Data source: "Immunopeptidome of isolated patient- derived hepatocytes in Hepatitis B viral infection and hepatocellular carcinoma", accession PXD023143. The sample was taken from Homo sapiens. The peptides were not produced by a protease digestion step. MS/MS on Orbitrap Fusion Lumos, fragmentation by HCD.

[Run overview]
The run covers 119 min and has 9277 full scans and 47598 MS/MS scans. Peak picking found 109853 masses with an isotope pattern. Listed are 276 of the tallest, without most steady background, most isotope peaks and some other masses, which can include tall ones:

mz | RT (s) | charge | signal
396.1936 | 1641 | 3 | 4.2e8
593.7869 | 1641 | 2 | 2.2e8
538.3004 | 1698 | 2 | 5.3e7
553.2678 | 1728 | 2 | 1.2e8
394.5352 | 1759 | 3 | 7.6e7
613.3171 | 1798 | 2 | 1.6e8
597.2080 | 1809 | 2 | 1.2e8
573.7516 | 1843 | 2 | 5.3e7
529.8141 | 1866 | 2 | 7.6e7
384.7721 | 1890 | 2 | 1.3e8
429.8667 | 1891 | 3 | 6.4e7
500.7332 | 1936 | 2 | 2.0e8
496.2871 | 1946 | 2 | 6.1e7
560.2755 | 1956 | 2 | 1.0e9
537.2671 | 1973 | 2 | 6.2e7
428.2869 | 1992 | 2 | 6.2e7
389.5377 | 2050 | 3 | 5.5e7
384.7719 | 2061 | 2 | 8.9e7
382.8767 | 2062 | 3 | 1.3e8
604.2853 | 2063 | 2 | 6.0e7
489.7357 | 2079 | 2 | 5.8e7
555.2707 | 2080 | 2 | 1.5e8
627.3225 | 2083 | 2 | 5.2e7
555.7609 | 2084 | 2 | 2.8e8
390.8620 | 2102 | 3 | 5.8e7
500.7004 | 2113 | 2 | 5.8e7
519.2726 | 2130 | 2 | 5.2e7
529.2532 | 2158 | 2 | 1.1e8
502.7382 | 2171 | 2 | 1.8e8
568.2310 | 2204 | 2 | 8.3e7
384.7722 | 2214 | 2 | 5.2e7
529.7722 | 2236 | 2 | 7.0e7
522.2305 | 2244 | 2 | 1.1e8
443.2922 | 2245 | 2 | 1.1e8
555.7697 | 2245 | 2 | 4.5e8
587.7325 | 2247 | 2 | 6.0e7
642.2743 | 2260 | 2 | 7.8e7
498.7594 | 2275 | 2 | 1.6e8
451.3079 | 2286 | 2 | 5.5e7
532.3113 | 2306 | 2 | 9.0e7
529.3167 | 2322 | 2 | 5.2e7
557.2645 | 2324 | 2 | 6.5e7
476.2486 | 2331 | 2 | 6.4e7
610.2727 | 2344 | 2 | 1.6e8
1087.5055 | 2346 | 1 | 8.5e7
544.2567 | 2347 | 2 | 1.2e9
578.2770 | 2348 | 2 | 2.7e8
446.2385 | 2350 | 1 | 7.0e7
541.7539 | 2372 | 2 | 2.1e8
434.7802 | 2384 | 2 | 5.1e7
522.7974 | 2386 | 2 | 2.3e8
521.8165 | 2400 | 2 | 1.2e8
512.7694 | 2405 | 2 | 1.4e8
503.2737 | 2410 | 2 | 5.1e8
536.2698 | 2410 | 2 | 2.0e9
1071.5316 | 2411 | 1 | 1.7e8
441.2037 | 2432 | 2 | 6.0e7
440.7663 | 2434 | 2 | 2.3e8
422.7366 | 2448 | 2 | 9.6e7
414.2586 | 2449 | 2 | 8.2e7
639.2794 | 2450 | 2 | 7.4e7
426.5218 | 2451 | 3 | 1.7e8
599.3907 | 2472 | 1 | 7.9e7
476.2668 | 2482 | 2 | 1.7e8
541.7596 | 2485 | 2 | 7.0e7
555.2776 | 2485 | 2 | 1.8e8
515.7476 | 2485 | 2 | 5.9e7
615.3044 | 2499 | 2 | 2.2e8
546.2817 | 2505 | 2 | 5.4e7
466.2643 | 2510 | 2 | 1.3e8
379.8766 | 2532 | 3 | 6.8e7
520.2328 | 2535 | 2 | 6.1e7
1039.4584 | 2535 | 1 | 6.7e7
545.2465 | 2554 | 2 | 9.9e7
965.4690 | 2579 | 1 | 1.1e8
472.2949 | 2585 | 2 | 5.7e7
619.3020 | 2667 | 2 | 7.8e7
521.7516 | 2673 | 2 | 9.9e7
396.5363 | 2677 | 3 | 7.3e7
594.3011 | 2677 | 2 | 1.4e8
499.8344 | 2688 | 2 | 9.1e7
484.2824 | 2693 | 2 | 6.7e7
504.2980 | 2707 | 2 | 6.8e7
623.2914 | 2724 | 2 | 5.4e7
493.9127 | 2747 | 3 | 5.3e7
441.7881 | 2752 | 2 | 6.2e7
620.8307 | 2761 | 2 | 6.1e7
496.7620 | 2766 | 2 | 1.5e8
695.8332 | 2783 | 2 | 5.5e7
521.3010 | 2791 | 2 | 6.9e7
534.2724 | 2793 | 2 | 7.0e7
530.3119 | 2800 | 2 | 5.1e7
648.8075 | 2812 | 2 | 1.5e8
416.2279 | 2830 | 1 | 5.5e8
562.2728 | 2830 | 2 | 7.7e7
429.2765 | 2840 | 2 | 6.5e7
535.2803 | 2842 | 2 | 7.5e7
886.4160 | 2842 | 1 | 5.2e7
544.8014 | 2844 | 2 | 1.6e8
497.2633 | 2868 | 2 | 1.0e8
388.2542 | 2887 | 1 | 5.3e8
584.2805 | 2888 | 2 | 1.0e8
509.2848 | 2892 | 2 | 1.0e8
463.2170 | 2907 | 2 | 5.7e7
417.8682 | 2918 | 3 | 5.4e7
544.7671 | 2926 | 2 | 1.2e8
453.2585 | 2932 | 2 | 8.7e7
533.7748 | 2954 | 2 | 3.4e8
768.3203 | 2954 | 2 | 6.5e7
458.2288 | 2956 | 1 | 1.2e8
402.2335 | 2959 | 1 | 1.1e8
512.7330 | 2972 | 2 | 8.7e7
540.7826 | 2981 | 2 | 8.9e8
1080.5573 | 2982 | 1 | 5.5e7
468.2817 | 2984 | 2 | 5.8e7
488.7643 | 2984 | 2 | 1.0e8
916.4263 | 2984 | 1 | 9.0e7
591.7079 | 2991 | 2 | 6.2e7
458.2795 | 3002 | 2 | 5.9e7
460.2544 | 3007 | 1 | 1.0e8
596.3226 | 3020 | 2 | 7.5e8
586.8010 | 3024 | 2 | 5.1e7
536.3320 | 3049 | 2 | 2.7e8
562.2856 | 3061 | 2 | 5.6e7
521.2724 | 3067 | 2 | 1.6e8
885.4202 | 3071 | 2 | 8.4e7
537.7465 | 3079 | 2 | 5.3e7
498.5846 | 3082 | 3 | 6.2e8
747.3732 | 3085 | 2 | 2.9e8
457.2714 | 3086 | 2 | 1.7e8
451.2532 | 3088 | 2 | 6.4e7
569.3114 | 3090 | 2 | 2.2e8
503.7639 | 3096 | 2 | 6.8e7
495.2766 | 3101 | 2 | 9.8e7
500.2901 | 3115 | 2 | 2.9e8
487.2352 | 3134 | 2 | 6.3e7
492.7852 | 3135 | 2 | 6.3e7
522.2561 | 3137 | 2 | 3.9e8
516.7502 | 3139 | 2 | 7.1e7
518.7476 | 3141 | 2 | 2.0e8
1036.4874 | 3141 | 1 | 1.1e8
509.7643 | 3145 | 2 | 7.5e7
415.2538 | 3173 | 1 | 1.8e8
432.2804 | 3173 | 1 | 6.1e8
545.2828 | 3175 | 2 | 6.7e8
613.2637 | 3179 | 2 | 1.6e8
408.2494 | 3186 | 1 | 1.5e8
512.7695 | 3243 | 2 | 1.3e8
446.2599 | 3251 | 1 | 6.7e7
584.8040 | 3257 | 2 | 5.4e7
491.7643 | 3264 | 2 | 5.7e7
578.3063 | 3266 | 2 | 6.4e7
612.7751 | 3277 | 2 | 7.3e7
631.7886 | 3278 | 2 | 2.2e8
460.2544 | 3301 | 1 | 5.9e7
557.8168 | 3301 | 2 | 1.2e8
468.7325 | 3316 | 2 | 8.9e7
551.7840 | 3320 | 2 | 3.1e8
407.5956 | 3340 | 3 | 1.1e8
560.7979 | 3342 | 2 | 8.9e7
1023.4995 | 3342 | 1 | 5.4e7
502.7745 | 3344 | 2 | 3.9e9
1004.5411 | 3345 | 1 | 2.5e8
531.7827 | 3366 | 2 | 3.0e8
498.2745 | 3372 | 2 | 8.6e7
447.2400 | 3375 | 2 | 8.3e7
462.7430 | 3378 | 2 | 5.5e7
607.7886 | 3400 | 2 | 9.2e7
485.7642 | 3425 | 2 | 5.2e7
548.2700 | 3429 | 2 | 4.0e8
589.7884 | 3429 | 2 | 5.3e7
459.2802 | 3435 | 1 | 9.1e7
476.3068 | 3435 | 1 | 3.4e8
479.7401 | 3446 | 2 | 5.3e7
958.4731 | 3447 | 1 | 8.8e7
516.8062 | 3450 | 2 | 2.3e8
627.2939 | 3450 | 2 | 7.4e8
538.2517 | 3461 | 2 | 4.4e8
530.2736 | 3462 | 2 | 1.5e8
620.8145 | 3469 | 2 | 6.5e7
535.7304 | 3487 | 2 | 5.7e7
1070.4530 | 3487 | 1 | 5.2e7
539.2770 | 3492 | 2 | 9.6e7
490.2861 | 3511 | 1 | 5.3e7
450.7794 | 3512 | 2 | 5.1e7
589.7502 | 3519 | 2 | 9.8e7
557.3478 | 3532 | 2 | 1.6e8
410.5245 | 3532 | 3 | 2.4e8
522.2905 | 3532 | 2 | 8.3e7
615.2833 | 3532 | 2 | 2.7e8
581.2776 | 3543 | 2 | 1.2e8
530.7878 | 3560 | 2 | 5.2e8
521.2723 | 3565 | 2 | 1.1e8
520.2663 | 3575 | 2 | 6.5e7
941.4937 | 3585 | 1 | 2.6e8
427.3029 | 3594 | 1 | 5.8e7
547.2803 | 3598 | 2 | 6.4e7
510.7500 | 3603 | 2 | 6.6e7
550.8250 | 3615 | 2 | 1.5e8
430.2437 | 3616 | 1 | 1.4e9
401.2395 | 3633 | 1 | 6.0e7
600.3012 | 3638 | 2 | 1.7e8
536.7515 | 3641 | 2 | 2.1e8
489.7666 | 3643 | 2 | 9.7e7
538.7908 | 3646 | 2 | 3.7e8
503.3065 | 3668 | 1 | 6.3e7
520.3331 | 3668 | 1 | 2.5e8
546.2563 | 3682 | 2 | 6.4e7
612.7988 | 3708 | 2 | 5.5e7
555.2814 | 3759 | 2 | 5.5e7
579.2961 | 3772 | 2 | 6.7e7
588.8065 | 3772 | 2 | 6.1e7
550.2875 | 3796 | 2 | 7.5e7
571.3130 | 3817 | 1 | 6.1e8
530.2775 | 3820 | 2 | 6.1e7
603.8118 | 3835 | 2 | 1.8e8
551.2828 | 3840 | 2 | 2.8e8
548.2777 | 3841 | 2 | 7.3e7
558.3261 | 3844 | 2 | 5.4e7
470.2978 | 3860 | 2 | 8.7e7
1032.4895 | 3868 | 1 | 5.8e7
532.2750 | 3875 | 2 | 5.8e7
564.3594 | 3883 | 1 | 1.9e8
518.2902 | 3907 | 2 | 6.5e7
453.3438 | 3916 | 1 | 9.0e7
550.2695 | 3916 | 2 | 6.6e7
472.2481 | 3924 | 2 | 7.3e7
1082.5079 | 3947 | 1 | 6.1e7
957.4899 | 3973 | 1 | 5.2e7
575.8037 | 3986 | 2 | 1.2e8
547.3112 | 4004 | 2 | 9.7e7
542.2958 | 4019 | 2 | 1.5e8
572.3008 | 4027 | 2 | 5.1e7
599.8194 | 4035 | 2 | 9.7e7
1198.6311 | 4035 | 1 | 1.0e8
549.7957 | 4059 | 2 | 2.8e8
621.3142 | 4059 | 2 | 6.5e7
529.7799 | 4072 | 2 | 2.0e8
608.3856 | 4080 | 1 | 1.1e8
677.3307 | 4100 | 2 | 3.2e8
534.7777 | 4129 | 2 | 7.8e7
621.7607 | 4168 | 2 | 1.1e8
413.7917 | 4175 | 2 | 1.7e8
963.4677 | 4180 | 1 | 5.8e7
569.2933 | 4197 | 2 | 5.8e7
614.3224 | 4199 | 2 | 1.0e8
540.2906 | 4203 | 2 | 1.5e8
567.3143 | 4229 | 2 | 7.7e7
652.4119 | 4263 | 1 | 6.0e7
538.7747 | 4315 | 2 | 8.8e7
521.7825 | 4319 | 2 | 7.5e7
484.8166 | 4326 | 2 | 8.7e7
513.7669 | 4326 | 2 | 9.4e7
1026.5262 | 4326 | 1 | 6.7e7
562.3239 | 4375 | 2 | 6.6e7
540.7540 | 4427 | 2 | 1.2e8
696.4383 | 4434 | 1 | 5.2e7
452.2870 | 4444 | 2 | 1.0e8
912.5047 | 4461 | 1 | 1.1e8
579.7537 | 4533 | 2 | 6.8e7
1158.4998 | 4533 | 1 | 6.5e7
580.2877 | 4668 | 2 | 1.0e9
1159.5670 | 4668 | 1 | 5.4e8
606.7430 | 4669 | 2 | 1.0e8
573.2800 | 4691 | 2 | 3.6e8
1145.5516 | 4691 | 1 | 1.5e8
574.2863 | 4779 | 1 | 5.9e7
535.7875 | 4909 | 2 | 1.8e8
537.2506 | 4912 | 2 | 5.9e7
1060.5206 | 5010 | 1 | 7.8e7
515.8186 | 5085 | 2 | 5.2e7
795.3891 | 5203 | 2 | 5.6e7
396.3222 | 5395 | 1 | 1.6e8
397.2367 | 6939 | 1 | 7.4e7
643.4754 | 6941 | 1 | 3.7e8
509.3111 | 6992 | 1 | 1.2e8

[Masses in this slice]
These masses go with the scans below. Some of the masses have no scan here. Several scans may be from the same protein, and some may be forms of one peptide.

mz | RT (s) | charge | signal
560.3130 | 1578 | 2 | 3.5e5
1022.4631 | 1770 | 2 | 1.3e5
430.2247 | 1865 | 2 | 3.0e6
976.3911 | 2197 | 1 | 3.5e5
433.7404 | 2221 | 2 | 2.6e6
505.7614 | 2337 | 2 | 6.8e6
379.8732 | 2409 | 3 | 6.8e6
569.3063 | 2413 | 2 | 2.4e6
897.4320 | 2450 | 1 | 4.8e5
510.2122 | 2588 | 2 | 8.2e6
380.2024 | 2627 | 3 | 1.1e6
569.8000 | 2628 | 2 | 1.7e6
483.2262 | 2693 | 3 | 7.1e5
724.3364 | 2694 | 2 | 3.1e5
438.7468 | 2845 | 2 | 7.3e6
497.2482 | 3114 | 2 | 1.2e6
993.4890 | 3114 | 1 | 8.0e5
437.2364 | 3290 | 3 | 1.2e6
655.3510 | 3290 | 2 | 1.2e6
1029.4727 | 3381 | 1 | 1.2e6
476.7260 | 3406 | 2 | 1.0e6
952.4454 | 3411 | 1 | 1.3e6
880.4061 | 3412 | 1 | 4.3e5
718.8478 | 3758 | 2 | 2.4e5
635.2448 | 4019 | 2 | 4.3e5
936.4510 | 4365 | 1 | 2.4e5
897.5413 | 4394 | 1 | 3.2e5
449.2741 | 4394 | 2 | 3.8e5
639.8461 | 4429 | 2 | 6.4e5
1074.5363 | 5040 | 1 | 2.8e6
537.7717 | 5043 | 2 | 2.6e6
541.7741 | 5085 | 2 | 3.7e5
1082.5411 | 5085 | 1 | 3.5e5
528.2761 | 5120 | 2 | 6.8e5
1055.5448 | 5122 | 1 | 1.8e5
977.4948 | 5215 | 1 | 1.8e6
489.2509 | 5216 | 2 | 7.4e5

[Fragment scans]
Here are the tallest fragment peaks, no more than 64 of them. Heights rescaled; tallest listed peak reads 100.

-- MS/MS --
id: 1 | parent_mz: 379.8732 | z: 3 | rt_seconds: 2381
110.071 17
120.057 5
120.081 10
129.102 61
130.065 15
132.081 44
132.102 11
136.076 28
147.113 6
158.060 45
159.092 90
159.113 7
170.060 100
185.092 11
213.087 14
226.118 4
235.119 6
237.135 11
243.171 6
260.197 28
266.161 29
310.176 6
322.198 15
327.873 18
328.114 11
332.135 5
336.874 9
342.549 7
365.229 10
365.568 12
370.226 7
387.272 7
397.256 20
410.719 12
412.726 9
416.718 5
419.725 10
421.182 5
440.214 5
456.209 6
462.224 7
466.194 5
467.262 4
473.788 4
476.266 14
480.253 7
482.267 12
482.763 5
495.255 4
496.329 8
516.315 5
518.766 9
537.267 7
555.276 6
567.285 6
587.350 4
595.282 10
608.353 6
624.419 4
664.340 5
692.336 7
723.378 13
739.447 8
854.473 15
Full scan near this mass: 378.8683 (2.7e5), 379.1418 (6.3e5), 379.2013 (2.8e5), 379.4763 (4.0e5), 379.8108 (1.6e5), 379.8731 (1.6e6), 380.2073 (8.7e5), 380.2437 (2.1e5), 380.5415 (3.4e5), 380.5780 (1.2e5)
Ions assigned: y1 +L (132.102), y2 +K (260.197), y3 +H (397.256), y4 +V (496.329), y5 +K (624.419), y6 +D (739.447), y6^2 (370.226), y7 +D (854.473), y8^2 +P (476.266), y2-NH3 (243.171), y8-H2O^2 (467.262), int(PDD) (328.114), int(KVH) (365.229), int(PDDK) (456.209), int(DKVH) (480.253), int(PDDKV) (555.276), int(PDDKVH) (692.336), imm(H) (110.071), imm(W) (159.092)
Best match: WPDDKVHKL (confident, 99%)
Protein: Probable bifunctional dTTP/UTP pyrophosphatase/methyltransferase protein (ASMTL, O95671)

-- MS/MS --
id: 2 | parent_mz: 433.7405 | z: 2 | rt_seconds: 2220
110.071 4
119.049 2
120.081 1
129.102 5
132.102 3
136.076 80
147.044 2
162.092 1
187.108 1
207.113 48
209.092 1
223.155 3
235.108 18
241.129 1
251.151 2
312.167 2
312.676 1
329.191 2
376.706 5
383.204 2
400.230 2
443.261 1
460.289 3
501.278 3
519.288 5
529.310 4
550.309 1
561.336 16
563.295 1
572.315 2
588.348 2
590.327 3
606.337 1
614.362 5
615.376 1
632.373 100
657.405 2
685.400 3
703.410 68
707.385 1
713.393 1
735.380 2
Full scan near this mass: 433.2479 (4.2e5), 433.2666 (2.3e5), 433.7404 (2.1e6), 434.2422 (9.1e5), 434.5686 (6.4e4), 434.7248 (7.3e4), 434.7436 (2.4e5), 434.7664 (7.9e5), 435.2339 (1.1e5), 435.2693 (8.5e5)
Ions assigned: y1 +L (132.102), y4 +RAT (460.289), y5 +T (561.336), y6 +A (632.373), y7 +A (703.410), b2 +YA (235.108), b5 +ATR (563.295), b7 +AT (735.380), y4-NH3 (443.261), y6-H2O (614.362), y7-H2O (685.400), a2 (207.113), a7 (707.385), int(ATR) (329.191), int(AATR) (400.230), imm(Y) (136.076)
Best match: YAATRATL (confident, 99%)
Protein: Twinfilin-1 (TWF1, Q12792)

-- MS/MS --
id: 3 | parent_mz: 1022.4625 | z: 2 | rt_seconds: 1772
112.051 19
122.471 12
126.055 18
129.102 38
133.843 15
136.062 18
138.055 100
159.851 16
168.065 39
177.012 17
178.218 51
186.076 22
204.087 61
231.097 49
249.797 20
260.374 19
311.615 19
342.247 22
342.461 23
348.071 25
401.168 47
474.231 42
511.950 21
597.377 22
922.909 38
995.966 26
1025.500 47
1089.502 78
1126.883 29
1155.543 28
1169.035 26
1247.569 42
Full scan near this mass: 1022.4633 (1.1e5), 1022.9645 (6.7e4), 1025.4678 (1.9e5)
Ions assigned: no ion series assigned
Best match: no peptide assigned

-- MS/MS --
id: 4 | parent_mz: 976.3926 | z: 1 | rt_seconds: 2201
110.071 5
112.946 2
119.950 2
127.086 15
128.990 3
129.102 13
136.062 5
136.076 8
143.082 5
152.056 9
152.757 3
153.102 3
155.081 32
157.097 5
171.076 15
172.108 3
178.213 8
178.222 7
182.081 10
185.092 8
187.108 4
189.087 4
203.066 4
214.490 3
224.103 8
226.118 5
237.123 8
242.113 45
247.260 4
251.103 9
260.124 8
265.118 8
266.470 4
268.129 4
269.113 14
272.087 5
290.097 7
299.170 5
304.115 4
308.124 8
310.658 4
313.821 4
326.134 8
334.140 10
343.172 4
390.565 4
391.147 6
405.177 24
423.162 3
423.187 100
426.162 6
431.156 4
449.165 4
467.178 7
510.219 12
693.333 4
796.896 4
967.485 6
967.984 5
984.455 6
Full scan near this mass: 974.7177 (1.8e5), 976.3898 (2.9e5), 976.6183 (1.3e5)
Ions assigned: y1 +Y (182.081), y2 +S (269.113), y3 +G (326.134), y4 +P (423.187), y5 +S (510.219), b2 +YT (265.118), b4 +SD (467.178), y2-H2O (251.103), y3-H2O (308.124), y4-H2O (405.177), b4-H2O (449.165), a2 (237.123), int(SPG-H2O) (224.103), int(SPG) (242.113), int(SDS-H2O) (272.087), int(SDS) (290.097), int(TSD) (304.115), int(TSDS) (391.147), imm(Y) (136.076)
Best match: YTSDSPGSY (confident, 99%)
Protein: Nucleus accumbens-associated protein 1 (NACC1, Q96RE7)

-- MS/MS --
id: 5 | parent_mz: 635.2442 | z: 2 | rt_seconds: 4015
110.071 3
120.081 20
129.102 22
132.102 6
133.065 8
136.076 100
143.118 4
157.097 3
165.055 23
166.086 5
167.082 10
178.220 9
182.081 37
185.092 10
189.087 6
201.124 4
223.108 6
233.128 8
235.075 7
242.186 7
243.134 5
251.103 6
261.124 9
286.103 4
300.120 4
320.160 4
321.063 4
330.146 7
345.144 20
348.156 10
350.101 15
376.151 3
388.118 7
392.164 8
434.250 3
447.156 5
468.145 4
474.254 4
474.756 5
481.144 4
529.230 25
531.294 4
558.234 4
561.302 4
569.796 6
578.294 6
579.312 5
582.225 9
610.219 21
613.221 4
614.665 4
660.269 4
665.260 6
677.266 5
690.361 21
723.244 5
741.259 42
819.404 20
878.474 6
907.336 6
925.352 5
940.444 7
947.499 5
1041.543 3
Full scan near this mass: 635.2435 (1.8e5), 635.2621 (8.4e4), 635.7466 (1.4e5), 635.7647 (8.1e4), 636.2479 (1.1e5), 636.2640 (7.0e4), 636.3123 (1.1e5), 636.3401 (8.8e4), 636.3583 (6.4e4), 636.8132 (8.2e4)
Ions assigned: y1 +Y (182.081), y2 +Y (345.144), y4 +PS (529.230), y5 +M (660.269), b2 +M(+15.99)S (235.075), b3 +D (350.101), b4 +P (447.156), b5 +Y (610.219), b6 +M (741.259), b8 +PS (925.352), b3-CH4SO (286.103), b6-H2O (723.244), b8-H2O (907.336), a5 (582.225), int(PS-CO) (157.097), int(PS-H2O) (167.082), int(PS) (185.092), int(SY-CO) (223.108), int(PY-CO) (233.128), int(SY) (251.103), int(PY) (261.124), int(SDP) (300.120), int(PSY-H2O) (330.146), int(PSY) (348.156), int(DPY) (376.151), int(PYM) (392.164), imm(Y) (136.076)
Best match: M(+15.99)SDPYMPSYY (confident, 99%)
Protein: YTH domain-containing family protein 3 (YTHDF3, Q7Z739)

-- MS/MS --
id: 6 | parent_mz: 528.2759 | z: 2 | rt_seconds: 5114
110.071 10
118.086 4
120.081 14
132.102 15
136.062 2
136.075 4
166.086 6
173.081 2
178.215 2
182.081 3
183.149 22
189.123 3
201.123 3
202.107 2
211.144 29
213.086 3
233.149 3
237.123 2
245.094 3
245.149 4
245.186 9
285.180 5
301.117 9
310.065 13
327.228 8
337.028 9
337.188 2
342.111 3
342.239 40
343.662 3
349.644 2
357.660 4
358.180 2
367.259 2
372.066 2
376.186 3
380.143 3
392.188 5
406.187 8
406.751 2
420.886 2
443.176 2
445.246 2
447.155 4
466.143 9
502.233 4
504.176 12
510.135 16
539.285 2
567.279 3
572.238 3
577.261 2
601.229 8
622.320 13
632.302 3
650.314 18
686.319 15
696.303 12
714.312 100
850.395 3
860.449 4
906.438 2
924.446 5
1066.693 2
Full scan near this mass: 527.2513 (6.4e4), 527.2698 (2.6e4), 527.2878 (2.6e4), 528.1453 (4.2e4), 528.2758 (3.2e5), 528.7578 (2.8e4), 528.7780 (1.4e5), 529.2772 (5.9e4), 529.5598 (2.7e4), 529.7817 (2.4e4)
Ions assigned: y1 +L (132.102), y2 +L (245.186), y3 +P (342.239), b2 +M(+15.99)P (245.094), b4 +DS (447.155), b5 +G (504.176), b6 +P (601.229), b7 +L (714.312), b9 +PL (924.446), b3-H2O (342.111), b7-CH4SO (650.314), b7-H2O (696.303), b9-CH4SO (860.449), b9-H2O (906.438), a7 (686.319), int(PL-CO) (183.149), int(PL) (211.144), int(PD) (213.086), int(PDSGPL) (567.279)
Best match: M(+15.99)PDSGPLPLL (confident, 99%)
Protein: SHC-transforming protein 1 (SHC1, P29353)

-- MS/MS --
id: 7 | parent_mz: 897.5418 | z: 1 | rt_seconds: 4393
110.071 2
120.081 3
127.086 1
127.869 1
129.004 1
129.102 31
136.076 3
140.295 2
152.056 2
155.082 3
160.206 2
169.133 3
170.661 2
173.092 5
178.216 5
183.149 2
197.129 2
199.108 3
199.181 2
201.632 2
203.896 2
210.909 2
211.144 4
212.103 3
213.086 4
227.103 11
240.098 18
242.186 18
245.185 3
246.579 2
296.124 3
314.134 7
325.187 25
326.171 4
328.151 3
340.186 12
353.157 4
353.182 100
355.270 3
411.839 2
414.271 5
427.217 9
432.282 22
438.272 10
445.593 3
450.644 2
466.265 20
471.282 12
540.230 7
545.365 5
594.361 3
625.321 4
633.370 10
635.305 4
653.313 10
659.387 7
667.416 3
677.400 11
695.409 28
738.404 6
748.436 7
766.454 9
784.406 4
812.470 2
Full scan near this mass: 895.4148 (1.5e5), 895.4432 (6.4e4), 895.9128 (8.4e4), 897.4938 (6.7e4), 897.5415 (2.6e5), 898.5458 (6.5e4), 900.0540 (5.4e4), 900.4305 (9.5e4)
Ions assigned: y4 (432.282), y5 +L (545.365), b2 +(-17.03)-QQ (240.098), b3 +L (353.182), b4 +L (466.265), b5 +K (594.361), b6 +T (695.409), y4-H2O (414.271), b6-H2O (677.400), b7-H2O (748.436), a2 (212.103), a3 (325.187), a4 (438.272), a6 (667.416), int(TA-H2O) (155.082), int(TA) (173.092), int(LK) (242.186), int(LLK) (355.270)
Best match: (-17.03)-QQLLKTAL (confident, 99%)
Protein: MIF4G domain-containing protein (MIF4GD, A9UHW6)

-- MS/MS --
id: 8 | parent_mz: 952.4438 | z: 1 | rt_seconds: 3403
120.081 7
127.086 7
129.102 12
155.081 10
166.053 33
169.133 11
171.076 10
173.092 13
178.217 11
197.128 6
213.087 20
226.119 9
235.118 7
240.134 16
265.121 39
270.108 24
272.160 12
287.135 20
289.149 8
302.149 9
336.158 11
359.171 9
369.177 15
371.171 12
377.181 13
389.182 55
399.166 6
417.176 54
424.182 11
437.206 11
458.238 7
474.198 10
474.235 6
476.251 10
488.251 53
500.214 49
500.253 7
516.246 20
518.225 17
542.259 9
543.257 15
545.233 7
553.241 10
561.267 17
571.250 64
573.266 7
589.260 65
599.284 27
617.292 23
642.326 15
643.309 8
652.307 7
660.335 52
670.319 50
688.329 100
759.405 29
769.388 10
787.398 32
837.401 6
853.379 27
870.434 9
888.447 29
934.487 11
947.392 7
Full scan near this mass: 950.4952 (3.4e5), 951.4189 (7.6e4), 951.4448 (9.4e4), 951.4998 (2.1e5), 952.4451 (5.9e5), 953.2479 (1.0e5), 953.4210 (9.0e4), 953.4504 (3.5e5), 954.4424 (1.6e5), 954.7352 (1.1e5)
Ions assigned: y1 +M(+15.99) (166.053), y2 +V (265.121), y3 +A (336.158), y4 +T (437.206), y8 (853.379), b2 +VP (197.128), b4 +DG (369.177), b5 +F (516.246), b6 +T (617.292), b7 +A (688.329), b8 +V (787.398), y3-CH4SO (272.160), b6-H2O (599.284), b7-H2O (670.319), b8-H2O (769.388), a2 (169.133), a5 (488.251), a7 (660.335), a8 (759.405), precursor-CH4SO (888.447), int(PDG) (270.108), int(GFTA) (377.181), int(PDGF) (417.176), int(PDGFT) (518.225), int(PDGFTA) (589.260), imm(F) (120.081)
Best match: VPDGFTAVM(+15.99) (confident, 99%)
Protein: Aminopeptidase B (RNPEP, Q9H4A4)

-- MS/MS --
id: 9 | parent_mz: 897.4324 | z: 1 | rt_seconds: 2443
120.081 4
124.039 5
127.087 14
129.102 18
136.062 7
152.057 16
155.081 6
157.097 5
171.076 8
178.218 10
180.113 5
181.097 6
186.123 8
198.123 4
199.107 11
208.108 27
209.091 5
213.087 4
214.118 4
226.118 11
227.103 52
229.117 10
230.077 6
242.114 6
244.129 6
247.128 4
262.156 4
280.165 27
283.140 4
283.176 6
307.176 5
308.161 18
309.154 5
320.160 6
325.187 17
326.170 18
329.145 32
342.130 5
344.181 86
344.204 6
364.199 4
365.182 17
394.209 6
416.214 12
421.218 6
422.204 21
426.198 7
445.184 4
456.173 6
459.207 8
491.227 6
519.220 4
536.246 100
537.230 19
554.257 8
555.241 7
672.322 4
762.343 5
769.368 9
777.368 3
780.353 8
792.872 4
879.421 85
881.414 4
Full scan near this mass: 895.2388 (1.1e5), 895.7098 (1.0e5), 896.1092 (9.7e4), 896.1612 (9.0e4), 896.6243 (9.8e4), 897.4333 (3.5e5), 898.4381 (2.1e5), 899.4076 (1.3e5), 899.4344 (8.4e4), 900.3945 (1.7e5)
Ions assigned: y2 +EV (247.128), y3 +P (344.181), y4 +D (459.207), y7 +VGG (672.322), y8 +P (769.368), b2 +QP (226.118), b3 +V (325.187), b6 +GGD (554.257), b8 +PE (780.353), y2-H2O (229.117), y3-H2O (326.170), y6-H2O (555.241), b4-H2O (364.199), b4-NH3 (365.182), b5-H2O (421.218), b5-NH3 (422.204), b6-H2O (536.246), b6-NH3 (537.230), b8-H2O (762.343), a2 (198.123), precursor-H2O (879.421), int(VG-CO) (129.102), int(VG) (157.097), int(PE-CO) (199.107), int(PE-H2O) (209.091), int(DP) (213.087), int(VGG) (214.118), int(PE) (227.103), int(GGD) (230.077), int(VGGD) (329.145), int(DPE) (342.130), int(PVGGD) (426.198)
Best match: QPVGGDPEV (confident, 99%)
Protein: SHC-transforming protein 1 (SHC1, P29353)

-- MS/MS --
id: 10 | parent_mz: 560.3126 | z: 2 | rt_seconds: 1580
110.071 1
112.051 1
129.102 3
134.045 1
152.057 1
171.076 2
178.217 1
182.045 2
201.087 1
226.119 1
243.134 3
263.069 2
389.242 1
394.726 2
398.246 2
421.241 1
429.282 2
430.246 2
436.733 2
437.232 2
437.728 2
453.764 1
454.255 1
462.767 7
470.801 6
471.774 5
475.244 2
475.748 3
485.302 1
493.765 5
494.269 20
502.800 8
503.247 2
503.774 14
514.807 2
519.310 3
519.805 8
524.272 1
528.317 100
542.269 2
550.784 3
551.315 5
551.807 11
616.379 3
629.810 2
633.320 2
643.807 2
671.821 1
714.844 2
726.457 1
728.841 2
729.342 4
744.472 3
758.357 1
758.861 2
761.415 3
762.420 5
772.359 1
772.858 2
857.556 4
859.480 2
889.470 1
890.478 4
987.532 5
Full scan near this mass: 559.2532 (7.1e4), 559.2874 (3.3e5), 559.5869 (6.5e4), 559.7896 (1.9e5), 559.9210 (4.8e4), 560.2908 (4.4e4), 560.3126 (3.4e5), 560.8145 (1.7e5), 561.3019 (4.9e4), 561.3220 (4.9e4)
Ions assigned: y5 (616.379), y6 +K (744.472), y7 +L (857.556), y7^2 (429.282), y8^2 +M(+15.99) (502.800), b2 +DM(+15.99) (263.069), b6^2 (394.726), b7 +A (859.480), b7^2 (430.246), y2-H2O (243.134), y6-H2O (726.457), y8-CH4SO^2 (470.801), b7-H2O^2 (421.241), precursor-CH4SO^2 (528.317)
Best match: DM(+15.99)LKRKAEL (confident, 99%)
Protein: Protein Daple (CCDC88C, Q9P219)

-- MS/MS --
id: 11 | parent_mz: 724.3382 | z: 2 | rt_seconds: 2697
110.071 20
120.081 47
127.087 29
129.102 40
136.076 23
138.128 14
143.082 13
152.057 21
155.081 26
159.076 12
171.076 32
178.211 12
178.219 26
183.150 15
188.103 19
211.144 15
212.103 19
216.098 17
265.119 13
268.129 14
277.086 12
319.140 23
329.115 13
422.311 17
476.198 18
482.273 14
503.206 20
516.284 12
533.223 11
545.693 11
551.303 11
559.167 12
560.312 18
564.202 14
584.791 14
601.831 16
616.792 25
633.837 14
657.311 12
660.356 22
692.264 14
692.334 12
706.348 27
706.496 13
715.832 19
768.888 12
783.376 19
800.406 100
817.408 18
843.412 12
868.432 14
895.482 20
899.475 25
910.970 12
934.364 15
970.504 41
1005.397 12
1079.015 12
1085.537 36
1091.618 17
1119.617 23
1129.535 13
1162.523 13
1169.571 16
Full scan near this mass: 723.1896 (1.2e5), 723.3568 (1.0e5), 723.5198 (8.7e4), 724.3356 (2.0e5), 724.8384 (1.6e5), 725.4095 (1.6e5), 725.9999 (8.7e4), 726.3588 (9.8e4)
Ions assigned: y2 +HY (319.140), y6 (800.406), y7 +V (899.475), y8 +A (970.504), y9 +D (1085.537), y10^2 +M(+15.99) (616.792), b2 +NT (216.098), b10 (1129.535), y6-NH3 (783.376), y10-CH4SO^2 (584.791), a2 (188.103), precursor-CH4SO^2 (692.334), int(PRID) (482.273), imm(H) (110.071), imm(Y) (136.076)
Best match: NTM(+15.99)DAVPRIDHY (confident, 99%)
Protein: Solute carrier family 12 member 2 (SLC12A2, P55011)

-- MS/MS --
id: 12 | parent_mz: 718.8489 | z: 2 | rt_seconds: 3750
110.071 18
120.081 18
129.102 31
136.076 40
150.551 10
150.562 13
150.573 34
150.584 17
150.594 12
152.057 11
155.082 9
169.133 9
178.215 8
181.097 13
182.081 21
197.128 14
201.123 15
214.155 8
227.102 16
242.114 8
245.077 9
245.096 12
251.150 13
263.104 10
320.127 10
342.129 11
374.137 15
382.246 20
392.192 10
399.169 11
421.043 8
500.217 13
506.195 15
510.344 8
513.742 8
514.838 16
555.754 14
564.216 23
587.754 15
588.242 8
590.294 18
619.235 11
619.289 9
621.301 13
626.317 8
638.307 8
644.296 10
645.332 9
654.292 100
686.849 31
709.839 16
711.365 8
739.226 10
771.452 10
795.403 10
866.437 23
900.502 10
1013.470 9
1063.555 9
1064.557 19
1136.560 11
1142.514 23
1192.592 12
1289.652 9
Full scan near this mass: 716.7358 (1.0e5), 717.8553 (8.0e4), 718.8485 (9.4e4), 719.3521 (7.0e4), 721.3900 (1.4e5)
Ions assigned: y3 +HLL (382.246), y4 +K (510.344), y6 +NF (771.452), y7 +E (900.502), y8 +Y (1063.555), y9 +E (1192.592), y10 +P (1289.652), y10^2 (645.332), b2 +M(+15.99)P (245.096), b3 +E (374.137), b2-CH4SO (181.097), b9-H2O^2 (587.754), b9-NH3^2 (588.242), b10-H2O^2 (644.296), precursor-CH4SO^2 (686.849), precursor-H2O^2 (709.839), imm(H) (110.071), imm(F) (120.081), imm(Y) (136.076)
Best match: M(+15.99)PEYENFKHLL (confident, 99%)
Protein: Protein transport protein Sec23B (SEC23B, Q15437)

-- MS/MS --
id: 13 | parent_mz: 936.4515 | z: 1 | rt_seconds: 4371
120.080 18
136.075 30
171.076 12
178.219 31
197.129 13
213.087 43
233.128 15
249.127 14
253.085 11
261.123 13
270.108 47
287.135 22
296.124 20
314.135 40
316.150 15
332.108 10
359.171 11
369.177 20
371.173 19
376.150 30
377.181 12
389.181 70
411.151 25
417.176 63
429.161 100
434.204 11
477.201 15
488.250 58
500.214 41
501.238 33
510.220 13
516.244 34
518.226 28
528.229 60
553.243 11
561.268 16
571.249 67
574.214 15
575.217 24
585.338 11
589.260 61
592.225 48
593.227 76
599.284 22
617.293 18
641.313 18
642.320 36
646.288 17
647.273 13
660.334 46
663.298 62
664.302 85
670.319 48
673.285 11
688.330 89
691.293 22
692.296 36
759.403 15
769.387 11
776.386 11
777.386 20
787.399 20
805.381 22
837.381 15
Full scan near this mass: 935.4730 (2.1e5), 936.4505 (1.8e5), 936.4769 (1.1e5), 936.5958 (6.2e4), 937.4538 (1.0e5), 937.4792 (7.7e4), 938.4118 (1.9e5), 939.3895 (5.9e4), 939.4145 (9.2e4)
Compared with scan 8, the neutral mass is about 15.99 Da lighter. Recurring here: that scan's b2, b4, b5, b6, b7 and b8. Shifted by that mass: that scan's y2 to 249.127, y8 to 837.381.
Ions assigned: y2 +VM (249.127), y8 (837.381), b2 +VP (197.129), b4 +DG (369.177), b5 +F (516.244), b6 +T (617.293), b7 +A (688.330), b8 +V (787.399), b6-H2O (599.284), b7-H2O (670.319), b8-H2O (769.387), a5 (488.250), a7 (660.334), a8 (759.403), imm(F) (120.080)
Best match: VPDGFTAVM (confident, 99%)
Protein: Aminopeptidase B (RNPEP, Q9H4A4)

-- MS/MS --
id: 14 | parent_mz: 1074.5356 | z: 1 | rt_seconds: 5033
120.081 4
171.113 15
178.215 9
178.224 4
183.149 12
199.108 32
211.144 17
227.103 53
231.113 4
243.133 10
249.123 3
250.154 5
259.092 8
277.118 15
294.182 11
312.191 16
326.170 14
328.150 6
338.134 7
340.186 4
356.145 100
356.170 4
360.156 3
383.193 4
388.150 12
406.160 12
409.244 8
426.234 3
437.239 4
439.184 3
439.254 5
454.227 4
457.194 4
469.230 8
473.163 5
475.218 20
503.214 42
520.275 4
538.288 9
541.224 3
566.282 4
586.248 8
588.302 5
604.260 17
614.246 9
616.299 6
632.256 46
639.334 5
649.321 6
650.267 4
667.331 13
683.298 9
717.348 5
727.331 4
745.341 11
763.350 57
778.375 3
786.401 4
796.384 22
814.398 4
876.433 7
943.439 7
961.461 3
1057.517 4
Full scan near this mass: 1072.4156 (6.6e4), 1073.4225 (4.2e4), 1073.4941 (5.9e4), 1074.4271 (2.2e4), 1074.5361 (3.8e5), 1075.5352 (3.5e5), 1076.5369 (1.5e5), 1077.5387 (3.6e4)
Ions assigned: y6 (763.350), y7 +L (876.433), b2 +TP (199.108), b3 +L (312.191), b4 +P (409.244), b5 +E (538.288), b6 +E (667.331), b7 +F (814.398), b8 +E (943.439), y2-H2O (243.133), y6-H2O (745.341), b5-H2O (520.275), b6-H2O (649.321), b7-H2O (796.384), a2 (171.113), a6 (639.334), a7 (786.401), precursor-NH3 (1057.517), int(PEE-H2O) (338.134), int(LPE) (340.186), int(PEE) (356.145), int(EEF-H2O) (388.150), int(EEF) (406.160), int(PLPE) (437.239), int(LPEE) (469.230), int(PEEF) (503.214), int(PLPEE) (566.282), int(PEEFE) (632.256), imm(F) (120.081)
Best match: TPLPEEFEL (confident, 99%)
Protein: Nonsense-mediated mRNA decay factor SMG7 (SMG7, Q92540)

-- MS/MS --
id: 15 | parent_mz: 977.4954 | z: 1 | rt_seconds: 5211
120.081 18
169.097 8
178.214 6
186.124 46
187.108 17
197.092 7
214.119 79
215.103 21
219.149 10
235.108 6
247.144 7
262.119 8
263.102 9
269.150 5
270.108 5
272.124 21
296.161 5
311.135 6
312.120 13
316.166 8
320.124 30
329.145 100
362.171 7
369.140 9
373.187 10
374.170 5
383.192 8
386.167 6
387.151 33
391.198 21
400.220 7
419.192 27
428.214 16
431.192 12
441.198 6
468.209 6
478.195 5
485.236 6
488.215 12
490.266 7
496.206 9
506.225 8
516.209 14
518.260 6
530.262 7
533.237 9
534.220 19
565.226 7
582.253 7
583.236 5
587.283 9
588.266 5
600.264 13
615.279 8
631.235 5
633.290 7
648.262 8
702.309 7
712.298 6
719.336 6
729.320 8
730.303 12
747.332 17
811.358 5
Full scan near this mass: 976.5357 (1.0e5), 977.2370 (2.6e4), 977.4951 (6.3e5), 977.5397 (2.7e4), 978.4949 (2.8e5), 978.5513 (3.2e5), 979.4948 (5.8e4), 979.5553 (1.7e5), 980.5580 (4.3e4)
Ions assigned: b2 +NV (214.119), b3 +D (329.145), b4 +V (428.214), b5 +G (485.236), b6 +D (600.264), b7 +F (747.332), b5-NH3 (468.209), b6-H2O (582.253), b6-NH3 (583.236), b7-H2O (729.320), b7-NH3 (730.303), a2 (186.124), a4 (400.220), a7 (719.336), int(DVG) (272.124), int(GDF) (320.124), int(DFV) (362.171), int(DVGD) (387.151), int(VGDF) (419.192), imm(F) (120.081)
Best match: NVDVGDFVL (confident, 99%)
Protein: Phosphatidylinositol 4-phosphate 3-kinase C2 domain-containing subunit beta (PIK3C2B, O00750)

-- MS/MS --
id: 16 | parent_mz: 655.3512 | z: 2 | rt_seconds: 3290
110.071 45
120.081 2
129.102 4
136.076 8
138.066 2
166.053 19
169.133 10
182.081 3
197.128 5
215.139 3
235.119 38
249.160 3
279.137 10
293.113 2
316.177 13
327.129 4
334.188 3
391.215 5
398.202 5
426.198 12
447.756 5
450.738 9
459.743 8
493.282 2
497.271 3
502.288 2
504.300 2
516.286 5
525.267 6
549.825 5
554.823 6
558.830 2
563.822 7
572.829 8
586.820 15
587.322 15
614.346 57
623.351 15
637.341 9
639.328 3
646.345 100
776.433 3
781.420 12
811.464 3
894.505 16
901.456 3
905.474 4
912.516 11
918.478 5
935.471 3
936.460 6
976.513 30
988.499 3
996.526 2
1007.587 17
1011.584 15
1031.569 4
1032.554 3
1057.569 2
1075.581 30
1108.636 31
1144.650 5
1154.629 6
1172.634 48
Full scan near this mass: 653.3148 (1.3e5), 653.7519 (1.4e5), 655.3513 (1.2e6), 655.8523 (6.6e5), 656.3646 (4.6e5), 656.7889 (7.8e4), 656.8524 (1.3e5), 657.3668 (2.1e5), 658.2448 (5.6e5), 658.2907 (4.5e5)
Ions assigned: y1 +M(+15.99) (166.053), y2 +L (279.137), y6 (776.433), y7 +E (905.474), y8 +A (976.513), y9 +V (1075.581), y10 +P (1172.634), y10^2 (586.820), b2 +HP (235.119), b3 +V (334.188), b8 (918.478), b8^2 (459.743), b9 +I (1031.569), b9^2 (516.286), b10 +L (1144.650), b10^2 (572.829), y2-CH4SO (215.139), y8-CH4SO (912.516), y9-CH4SO (1011.584), y9-H2O (1057.569), y10-CH4SO (1108.636), y10-H2O (1154.629), y10-CH4SO^2 (554.823), b3-H2O (316.177), b8-NH3 (901.456), b8-H2O^2 (450.738), b10-H2O^2 (563.822), precursor-CH4SO^2 (623.351), precursor-H2O^2 (646.345), int(PV-CO) (169.133), int(PV) (197.128), imm(H) (110.071), y10^2 M+1 (587.322)
Best match: HPVAERLDILM(+15.99) (confident, 99%)
Protein: RNA polymerase I-specific transcription initiation factor RRN3 (RRN3, Q9NYV6)

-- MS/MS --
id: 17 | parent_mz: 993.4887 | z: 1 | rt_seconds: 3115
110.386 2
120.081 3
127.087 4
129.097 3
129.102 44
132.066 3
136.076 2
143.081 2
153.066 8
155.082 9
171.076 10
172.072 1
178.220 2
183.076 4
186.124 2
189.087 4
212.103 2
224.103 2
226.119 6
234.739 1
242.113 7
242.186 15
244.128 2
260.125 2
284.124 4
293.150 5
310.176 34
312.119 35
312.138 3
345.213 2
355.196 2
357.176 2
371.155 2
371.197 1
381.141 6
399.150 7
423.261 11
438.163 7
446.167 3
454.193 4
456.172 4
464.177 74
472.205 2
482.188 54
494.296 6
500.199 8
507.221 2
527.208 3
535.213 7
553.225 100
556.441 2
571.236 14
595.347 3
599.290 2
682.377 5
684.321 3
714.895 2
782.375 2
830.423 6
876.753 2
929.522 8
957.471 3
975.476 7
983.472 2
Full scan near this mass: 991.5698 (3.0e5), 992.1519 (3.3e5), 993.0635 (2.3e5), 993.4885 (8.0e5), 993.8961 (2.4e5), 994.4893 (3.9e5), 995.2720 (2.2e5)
Ions assigned: y2 +KY (310.176), y3 +L (423.261), y4 +A (494.296), y5 +T (595.347), y6 +S (682.377), b2 +(-17.03)-QA (183.076), b3 +E (312.119), b4 +S (399.150), b5 +T (500.199), b6 +A (571.236), b7 +L (684.321), b4-H2O (381.141), b5-H2O (482.188), b6-H2O (553.225), a2 (155.082), a3 (284.124), a4 (371.155), a5 (472.205), precursor-H2O (975.476), int(ST-H2O) (171.076), int(ST) (189.087), int(STA-H2O) (242.113), int(LK) (242.186), int(STA) (260.125), imm(Y) (136.076)
Best match: (-17.03)-QAESTALKY (confident, 99%)
Protein: DIS3-like exonuclease 2 (DIS3L2, Q8IYB7)

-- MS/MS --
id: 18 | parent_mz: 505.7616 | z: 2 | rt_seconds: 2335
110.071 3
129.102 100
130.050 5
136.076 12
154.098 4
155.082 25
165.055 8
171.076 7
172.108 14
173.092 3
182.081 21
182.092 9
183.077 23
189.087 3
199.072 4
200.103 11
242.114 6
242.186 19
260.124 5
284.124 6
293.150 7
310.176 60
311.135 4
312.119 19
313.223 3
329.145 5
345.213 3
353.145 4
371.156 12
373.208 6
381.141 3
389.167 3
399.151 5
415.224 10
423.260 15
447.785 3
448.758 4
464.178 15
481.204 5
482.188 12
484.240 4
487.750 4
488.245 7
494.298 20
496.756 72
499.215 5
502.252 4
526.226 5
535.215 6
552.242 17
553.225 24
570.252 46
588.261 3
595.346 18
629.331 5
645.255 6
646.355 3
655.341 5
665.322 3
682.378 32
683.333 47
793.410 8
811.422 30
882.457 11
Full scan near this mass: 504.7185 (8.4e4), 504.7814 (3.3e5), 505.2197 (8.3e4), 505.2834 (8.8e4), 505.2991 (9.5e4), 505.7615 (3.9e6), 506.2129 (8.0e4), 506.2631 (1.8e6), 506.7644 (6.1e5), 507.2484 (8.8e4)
Compared with scan 17, the neutral mass is about 17.03 Da heavier. Shared peaks include that scan's y2, y3, y4, y5 and y6. Moved by the same mass: that scan's b2 to 200.103, b3 to 329.145, b6 to 588.261.
Ions assigned: y1 +Y (182.081), y2 +K (310.176), y3 +L (423.260), y4 +A (494.298), y5 +T (595.346), y6 +S (682.378), y7 +E (811.422), y8 +A (882.457), b2 +QA (200.103), b3 +E (329.145), b6 +STA (588.261), b8^2 +LK (415.224), y2-NH3 (293.150), y7-H2O (793.410), b2-H2O (182.092), b2-NH3 (183.077), b3-H2O (311.135), b3-NH3 (312.119), b4-NH3 (399.151), b5-H2O (499.215), b6-H2O (570.252), b7-H2O (683.333), a2 (172.108), precursor-H2O^2 (496.756), int(TA-H2O) (155.082), int(ST-H2O) (171.076), int(TA) (173.092), int(ST) (189.087), int(STA-H2O) (242.114), int(LK) (242.186), int(STA) (260.124), int(ALK) (313.223), int(STAL) (373.208), int(AEST) (389.167), imm(Y) (136.076)
Best match: QAESTALKY (confident, 99%)
Protein: DIS3-like exonuclease 2 (DIS3L2, Q8IYB7)

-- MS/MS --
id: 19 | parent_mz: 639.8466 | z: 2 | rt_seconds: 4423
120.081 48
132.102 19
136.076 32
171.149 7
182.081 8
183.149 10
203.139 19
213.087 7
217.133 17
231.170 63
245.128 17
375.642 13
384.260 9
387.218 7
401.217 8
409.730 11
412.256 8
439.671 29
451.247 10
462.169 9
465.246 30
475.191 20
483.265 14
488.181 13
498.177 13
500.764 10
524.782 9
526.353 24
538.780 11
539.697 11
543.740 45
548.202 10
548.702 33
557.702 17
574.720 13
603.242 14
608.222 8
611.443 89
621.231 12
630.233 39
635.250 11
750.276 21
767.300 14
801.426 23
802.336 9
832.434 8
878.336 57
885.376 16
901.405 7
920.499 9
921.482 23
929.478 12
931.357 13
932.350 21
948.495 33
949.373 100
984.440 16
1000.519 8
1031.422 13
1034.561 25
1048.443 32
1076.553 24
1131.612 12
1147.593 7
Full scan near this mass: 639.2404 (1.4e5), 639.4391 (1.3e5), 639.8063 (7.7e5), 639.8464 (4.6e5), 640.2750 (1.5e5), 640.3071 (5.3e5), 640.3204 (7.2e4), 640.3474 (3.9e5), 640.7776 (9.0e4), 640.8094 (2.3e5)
Ions assigned: y1 +L (132.102), y2 +A (203.139), y8 (921.482), y9 +I (1034.561), y10 +P (1131.612), b2 +FP (245.128), b7 (801.426), b7^2 (401.217), b8 +F (948.495), b9 +Q (1076.553), b9^2 (538.780), b10 +A (1147.593), a2 (217.133), a8 (920.499), imm(F) (120.081)
Best match: FPISREAFQAL (confident, 99%)
Protein: Twinfilin-1 (TWF1, Q12792)

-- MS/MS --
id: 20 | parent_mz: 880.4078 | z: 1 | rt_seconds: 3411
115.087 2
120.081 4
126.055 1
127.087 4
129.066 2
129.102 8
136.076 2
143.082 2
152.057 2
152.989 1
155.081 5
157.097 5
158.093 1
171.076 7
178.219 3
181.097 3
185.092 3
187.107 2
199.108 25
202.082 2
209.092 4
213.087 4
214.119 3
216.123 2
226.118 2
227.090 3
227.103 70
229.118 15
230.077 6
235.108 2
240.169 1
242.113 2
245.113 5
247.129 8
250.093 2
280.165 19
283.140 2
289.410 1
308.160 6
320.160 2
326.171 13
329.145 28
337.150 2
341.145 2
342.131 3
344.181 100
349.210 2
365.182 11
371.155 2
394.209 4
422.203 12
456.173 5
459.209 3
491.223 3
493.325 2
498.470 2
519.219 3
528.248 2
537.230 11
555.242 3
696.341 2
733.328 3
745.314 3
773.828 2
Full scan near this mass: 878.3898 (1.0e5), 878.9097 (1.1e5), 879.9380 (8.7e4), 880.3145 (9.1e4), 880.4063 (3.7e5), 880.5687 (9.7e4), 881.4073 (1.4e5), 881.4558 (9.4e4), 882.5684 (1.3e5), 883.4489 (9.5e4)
Against scan 9, the neutral mass is about 17.02 Da lighter. Recurring here: scan 9's y2, y3 and y4. Moved by the same mass: that scan's b2 to 209.092, b3 to 308.160, b6 to 537.230.
Ions assigned: y2 +EV (247.129), y3 +P (344.181), y4 +D (459.209), b2 +(-17.03)-QP (209.092), b3 +V (308.160), b4 +G (365.182), b5 +G (422.203), b6 +D (537.230), y2-H2O (229.118), y3-H2O (326.171), y6-H2O (555.242), b6-H2O (519.219), b8-H2O (745.314), a2 (181.097), a3 (280.165), a5 (394.209), int(VGG) (214.119), int(GGD) (230.077), int(VGGD) (329.145), int(DPE) (342.131)
Best match: (-17.03)-QPVGGDPEV (confident, 99%)
Protein: SHC-transforming protein 1 (SHC1, P29353)

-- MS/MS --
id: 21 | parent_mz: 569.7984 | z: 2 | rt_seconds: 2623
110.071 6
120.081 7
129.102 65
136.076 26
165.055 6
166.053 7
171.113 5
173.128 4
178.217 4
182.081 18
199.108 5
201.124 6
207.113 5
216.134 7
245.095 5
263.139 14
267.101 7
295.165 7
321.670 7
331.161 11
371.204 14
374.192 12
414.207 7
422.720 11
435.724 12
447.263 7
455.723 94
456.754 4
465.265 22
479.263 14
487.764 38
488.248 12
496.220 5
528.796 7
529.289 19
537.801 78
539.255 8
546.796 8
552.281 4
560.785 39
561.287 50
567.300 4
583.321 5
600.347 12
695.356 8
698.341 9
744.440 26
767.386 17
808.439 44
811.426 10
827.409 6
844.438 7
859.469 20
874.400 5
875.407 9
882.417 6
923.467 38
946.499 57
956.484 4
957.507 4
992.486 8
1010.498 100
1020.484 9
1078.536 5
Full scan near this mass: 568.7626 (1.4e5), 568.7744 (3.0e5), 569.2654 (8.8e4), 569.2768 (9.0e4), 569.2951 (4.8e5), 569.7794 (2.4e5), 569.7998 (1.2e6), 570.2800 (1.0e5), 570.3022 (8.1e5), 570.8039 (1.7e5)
Ions assigned: y1 +Y (182.081), y2 +L (295.165), y4 +PM(+15.99) (539.255), y5 +R (695.356), y6 +L (808.439), y7 +D (923.467), y8 +S (1010.498), b2 +KS (216.134), b3 +D (331.161), b5 +LR (600.347), b7 +PM(+15.99) (844.438), b7^2 (422.720), b8^2 +L (479.263), y6-CH4SO (744.440), y7-CH4SO (859.469), y8-CH4SO (946.499), y8-H2O (992.486), b2-NH3 (199.108), b5-NH3 (583.321), b7-NH3 (827.409), b7-NH3^2 (414.207), precursor-CH4SO^2 (537.801), precursor-NH3^2 (561.287), imm(Y) (136.076)
Best match: KSDLRPM(+15.99)LY (confident, 99%)
Protein: Importin-11 (IPO11, Q9UI26)

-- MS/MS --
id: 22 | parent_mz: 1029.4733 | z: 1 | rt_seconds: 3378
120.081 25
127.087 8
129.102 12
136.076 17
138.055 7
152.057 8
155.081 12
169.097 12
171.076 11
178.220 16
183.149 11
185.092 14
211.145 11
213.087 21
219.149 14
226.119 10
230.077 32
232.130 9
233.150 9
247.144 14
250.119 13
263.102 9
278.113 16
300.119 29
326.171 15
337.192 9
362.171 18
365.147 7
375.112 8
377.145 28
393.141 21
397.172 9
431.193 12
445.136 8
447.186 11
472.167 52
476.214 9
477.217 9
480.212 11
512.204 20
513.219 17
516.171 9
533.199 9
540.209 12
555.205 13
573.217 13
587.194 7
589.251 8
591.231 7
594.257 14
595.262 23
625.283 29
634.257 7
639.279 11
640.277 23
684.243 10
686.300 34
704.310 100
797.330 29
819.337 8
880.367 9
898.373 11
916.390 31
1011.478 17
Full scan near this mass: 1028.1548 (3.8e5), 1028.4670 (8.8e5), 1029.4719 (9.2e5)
Ions assigned: y2 +TL (233.150), y7 (704.310), y8 +D (819.337), y9 +P (916.390), b2 +LP (211.145), b3 +D (326.171), b6 +PSD (625.283), b8 +GD (797.330), b9 +T (898.373), y6-H2O (589.251), y7-H2O (686.300), b9-H2O (880.367), a2 (183.149), int(DPS) (300.119), int(SDGD) (375.112), int(PDPS) (397.172), int(PSDGD) (472.167), int(PSDGDT) (573.217)
Best match: LPDPSDGDTL (confident, 99%)
Protein: G patch domain-containing protein 8 (GPATCH8, Q9UKJ3)

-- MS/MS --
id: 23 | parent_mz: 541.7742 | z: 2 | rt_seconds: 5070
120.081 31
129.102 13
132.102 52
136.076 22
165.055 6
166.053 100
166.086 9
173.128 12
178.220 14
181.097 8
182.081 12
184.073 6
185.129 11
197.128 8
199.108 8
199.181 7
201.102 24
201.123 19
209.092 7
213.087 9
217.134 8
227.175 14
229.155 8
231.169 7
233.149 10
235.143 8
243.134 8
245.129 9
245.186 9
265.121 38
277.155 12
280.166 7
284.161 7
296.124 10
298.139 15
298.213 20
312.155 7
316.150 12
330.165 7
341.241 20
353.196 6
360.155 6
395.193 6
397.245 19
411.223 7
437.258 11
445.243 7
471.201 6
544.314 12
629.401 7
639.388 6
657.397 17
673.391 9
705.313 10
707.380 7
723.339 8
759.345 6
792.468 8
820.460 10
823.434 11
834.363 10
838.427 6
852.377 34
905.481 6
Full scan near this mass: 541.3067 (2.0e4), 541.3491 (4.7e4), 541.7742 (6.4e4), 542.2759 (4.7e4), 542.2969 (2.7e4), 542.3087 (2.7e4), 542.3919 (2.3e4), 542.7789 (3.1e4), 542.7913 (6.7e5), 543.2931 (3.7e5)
Ions assigned: y1 +L (132.102), y2 +V (231.169), y7 (838.427), b2 +FP (245.129), b3 +D (360.155), b6 +VTY (723.339), b7 +E (852.377), b6-H2O (705.313), b7-H2O (834.363), a2 (217.134), int(DVT-H2O) (298.139), int(PDV) (312.155), int(DVT) (316.150), imm(F) (120.081), imm(Y) (136.076)
Best match: FPDVTYEVL (confident, 98%)
Protein: Endoplasmic reticulum membrane-associated RNA degradation protein (ERMARD, Q5T6L9)

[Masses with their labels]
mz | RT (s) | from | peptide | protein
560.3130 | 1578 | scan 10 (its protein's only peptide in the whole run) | DM(+15.99)LKRKAEL | CCDC88C (rests on one peptide)
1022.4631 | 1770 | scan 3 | not assigned | -
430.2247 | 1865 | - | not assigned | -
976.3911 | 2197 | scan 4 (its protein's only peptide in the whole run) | YTSDSPGSY | NACC1 (rests on one peptide)
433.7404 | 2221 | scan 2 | YAATRATL | TWF1
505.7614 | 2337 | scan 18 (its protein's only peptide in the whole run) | QAESTALKY | DIS3L2 (rests on one peptide)
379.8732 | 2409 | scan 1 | WPDDKVHKL | ASMTL
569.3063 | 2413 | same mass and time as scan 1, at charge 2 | WPDDKVHKL | ASMTL
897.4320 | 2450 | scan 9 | QPVGGDPEV | SHC1
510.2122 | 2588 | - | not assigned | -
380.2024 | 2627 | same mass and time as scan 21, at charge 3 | KSDLRPM(+15.99)LY | IPO11
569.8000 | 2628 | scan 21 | KSDLRPM(+15.99)LY | IPO11
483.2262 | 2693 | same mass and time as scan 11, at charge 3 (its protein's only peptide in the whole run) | NTM(+15.99)DAVPRIDHY | SLC12A2 (rests on one peptide)
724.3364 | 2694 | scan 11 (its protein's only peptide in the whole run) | NTM(+15.99)DAVPRIDHY | SLC12A2 (rests on one peptide)
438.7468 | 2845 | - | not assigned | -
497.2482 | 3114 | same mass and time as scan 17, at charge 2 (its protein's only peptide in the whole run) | (-17.03)-QAESTALKY | DIS3L2 (rests on one peptide)
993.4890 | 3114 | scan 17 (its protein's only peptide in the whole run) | (-17.03)-QAESTALKY | DIS3L2 (rests on one peptide)
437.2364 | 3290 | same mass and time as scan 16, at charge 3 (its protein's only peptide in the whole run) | HPVAERLDILM(+15.99) | RRN3 (rests on one peptide)
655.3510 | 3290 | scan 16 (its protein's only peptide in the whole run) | HPVAERLDILM(+15.99) | RRN3 (rests on one peptide)
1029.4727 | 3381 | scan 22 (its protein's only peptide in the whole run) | LPDPSDGDTL | GPATCH8 (rests on one peptide)
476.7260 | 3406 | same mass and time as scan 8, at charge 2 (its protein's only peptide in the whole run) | VPDGFTAVM(+15.99) | RNPEP (rests on one peptide)
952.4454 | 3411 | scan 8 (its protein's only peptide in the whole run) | VPDGFTAVM(+15.99) | RNPEP (rests on one peptide)
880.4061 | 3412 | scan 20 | (-17.03)-QPVGGDPEV | SHC1
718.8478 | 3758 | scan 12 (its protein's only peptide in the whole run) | M(+15.99)PEYENFKHLL | SEC23B (rests on one peptide)
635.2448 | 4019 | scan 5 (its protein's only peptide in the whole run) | M(+15.99)SDPYMPSYY | YTHDF3 (rests on one peptide)
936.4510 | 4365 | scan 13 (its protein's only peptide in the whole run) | VPDGFTAVM | RNPEP (rests on one peptide)
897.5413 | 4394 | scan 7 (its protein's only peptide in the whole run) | (-17.03)-QQLLKTAL | MIF4GD (rests on one peptide)
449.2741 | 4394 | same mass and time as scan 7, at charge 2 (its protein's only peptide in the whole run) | (-17.03)-QQLLKTAL | MIF4GD (rests on one peptide)
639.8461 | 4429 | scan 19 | FPISREAFQAL | TWF1
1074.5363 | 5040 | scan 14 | TPLPEEFEL | SMG7
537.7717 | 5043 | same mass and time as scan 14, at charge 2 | TPLPEEFEL | SMG7
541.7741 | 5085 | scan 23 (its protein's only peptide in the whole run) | FPDVTYEVL | ERMARD (rests on one peptide)
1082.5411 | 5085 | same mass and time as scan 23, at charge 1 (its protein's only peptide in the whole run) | FPDVTYEVL | ERMARD (rests on one peptide)
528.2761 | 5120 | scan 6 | M(+15.99)PDSGPLPLL | SHC1
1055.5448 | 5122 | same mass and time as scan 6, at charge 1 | M(+15.99)PDSGPLPLL | SHC1
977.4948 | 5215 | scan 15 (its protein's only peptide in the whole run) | NVDVGDFVL | PIK3C2B (rests on one peptide)
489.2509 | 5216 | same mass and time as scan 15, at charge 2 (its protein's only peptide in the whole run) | NVDVGDFVL | PIK3C2B (rests on one peptide)

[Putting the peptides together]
- Scans 2 and 19: 2 peptides of Twinfilin-1 (TWF1, Q12792). These scans cover residues 101-108 and 180-190 of its 350 residues.
- Scans 6, 9 and 20: 2 peptides of SHC-transforming protein 1 (SHC1, P29353). These scans cover residues 99-108 and 398-406 of its 583 residues.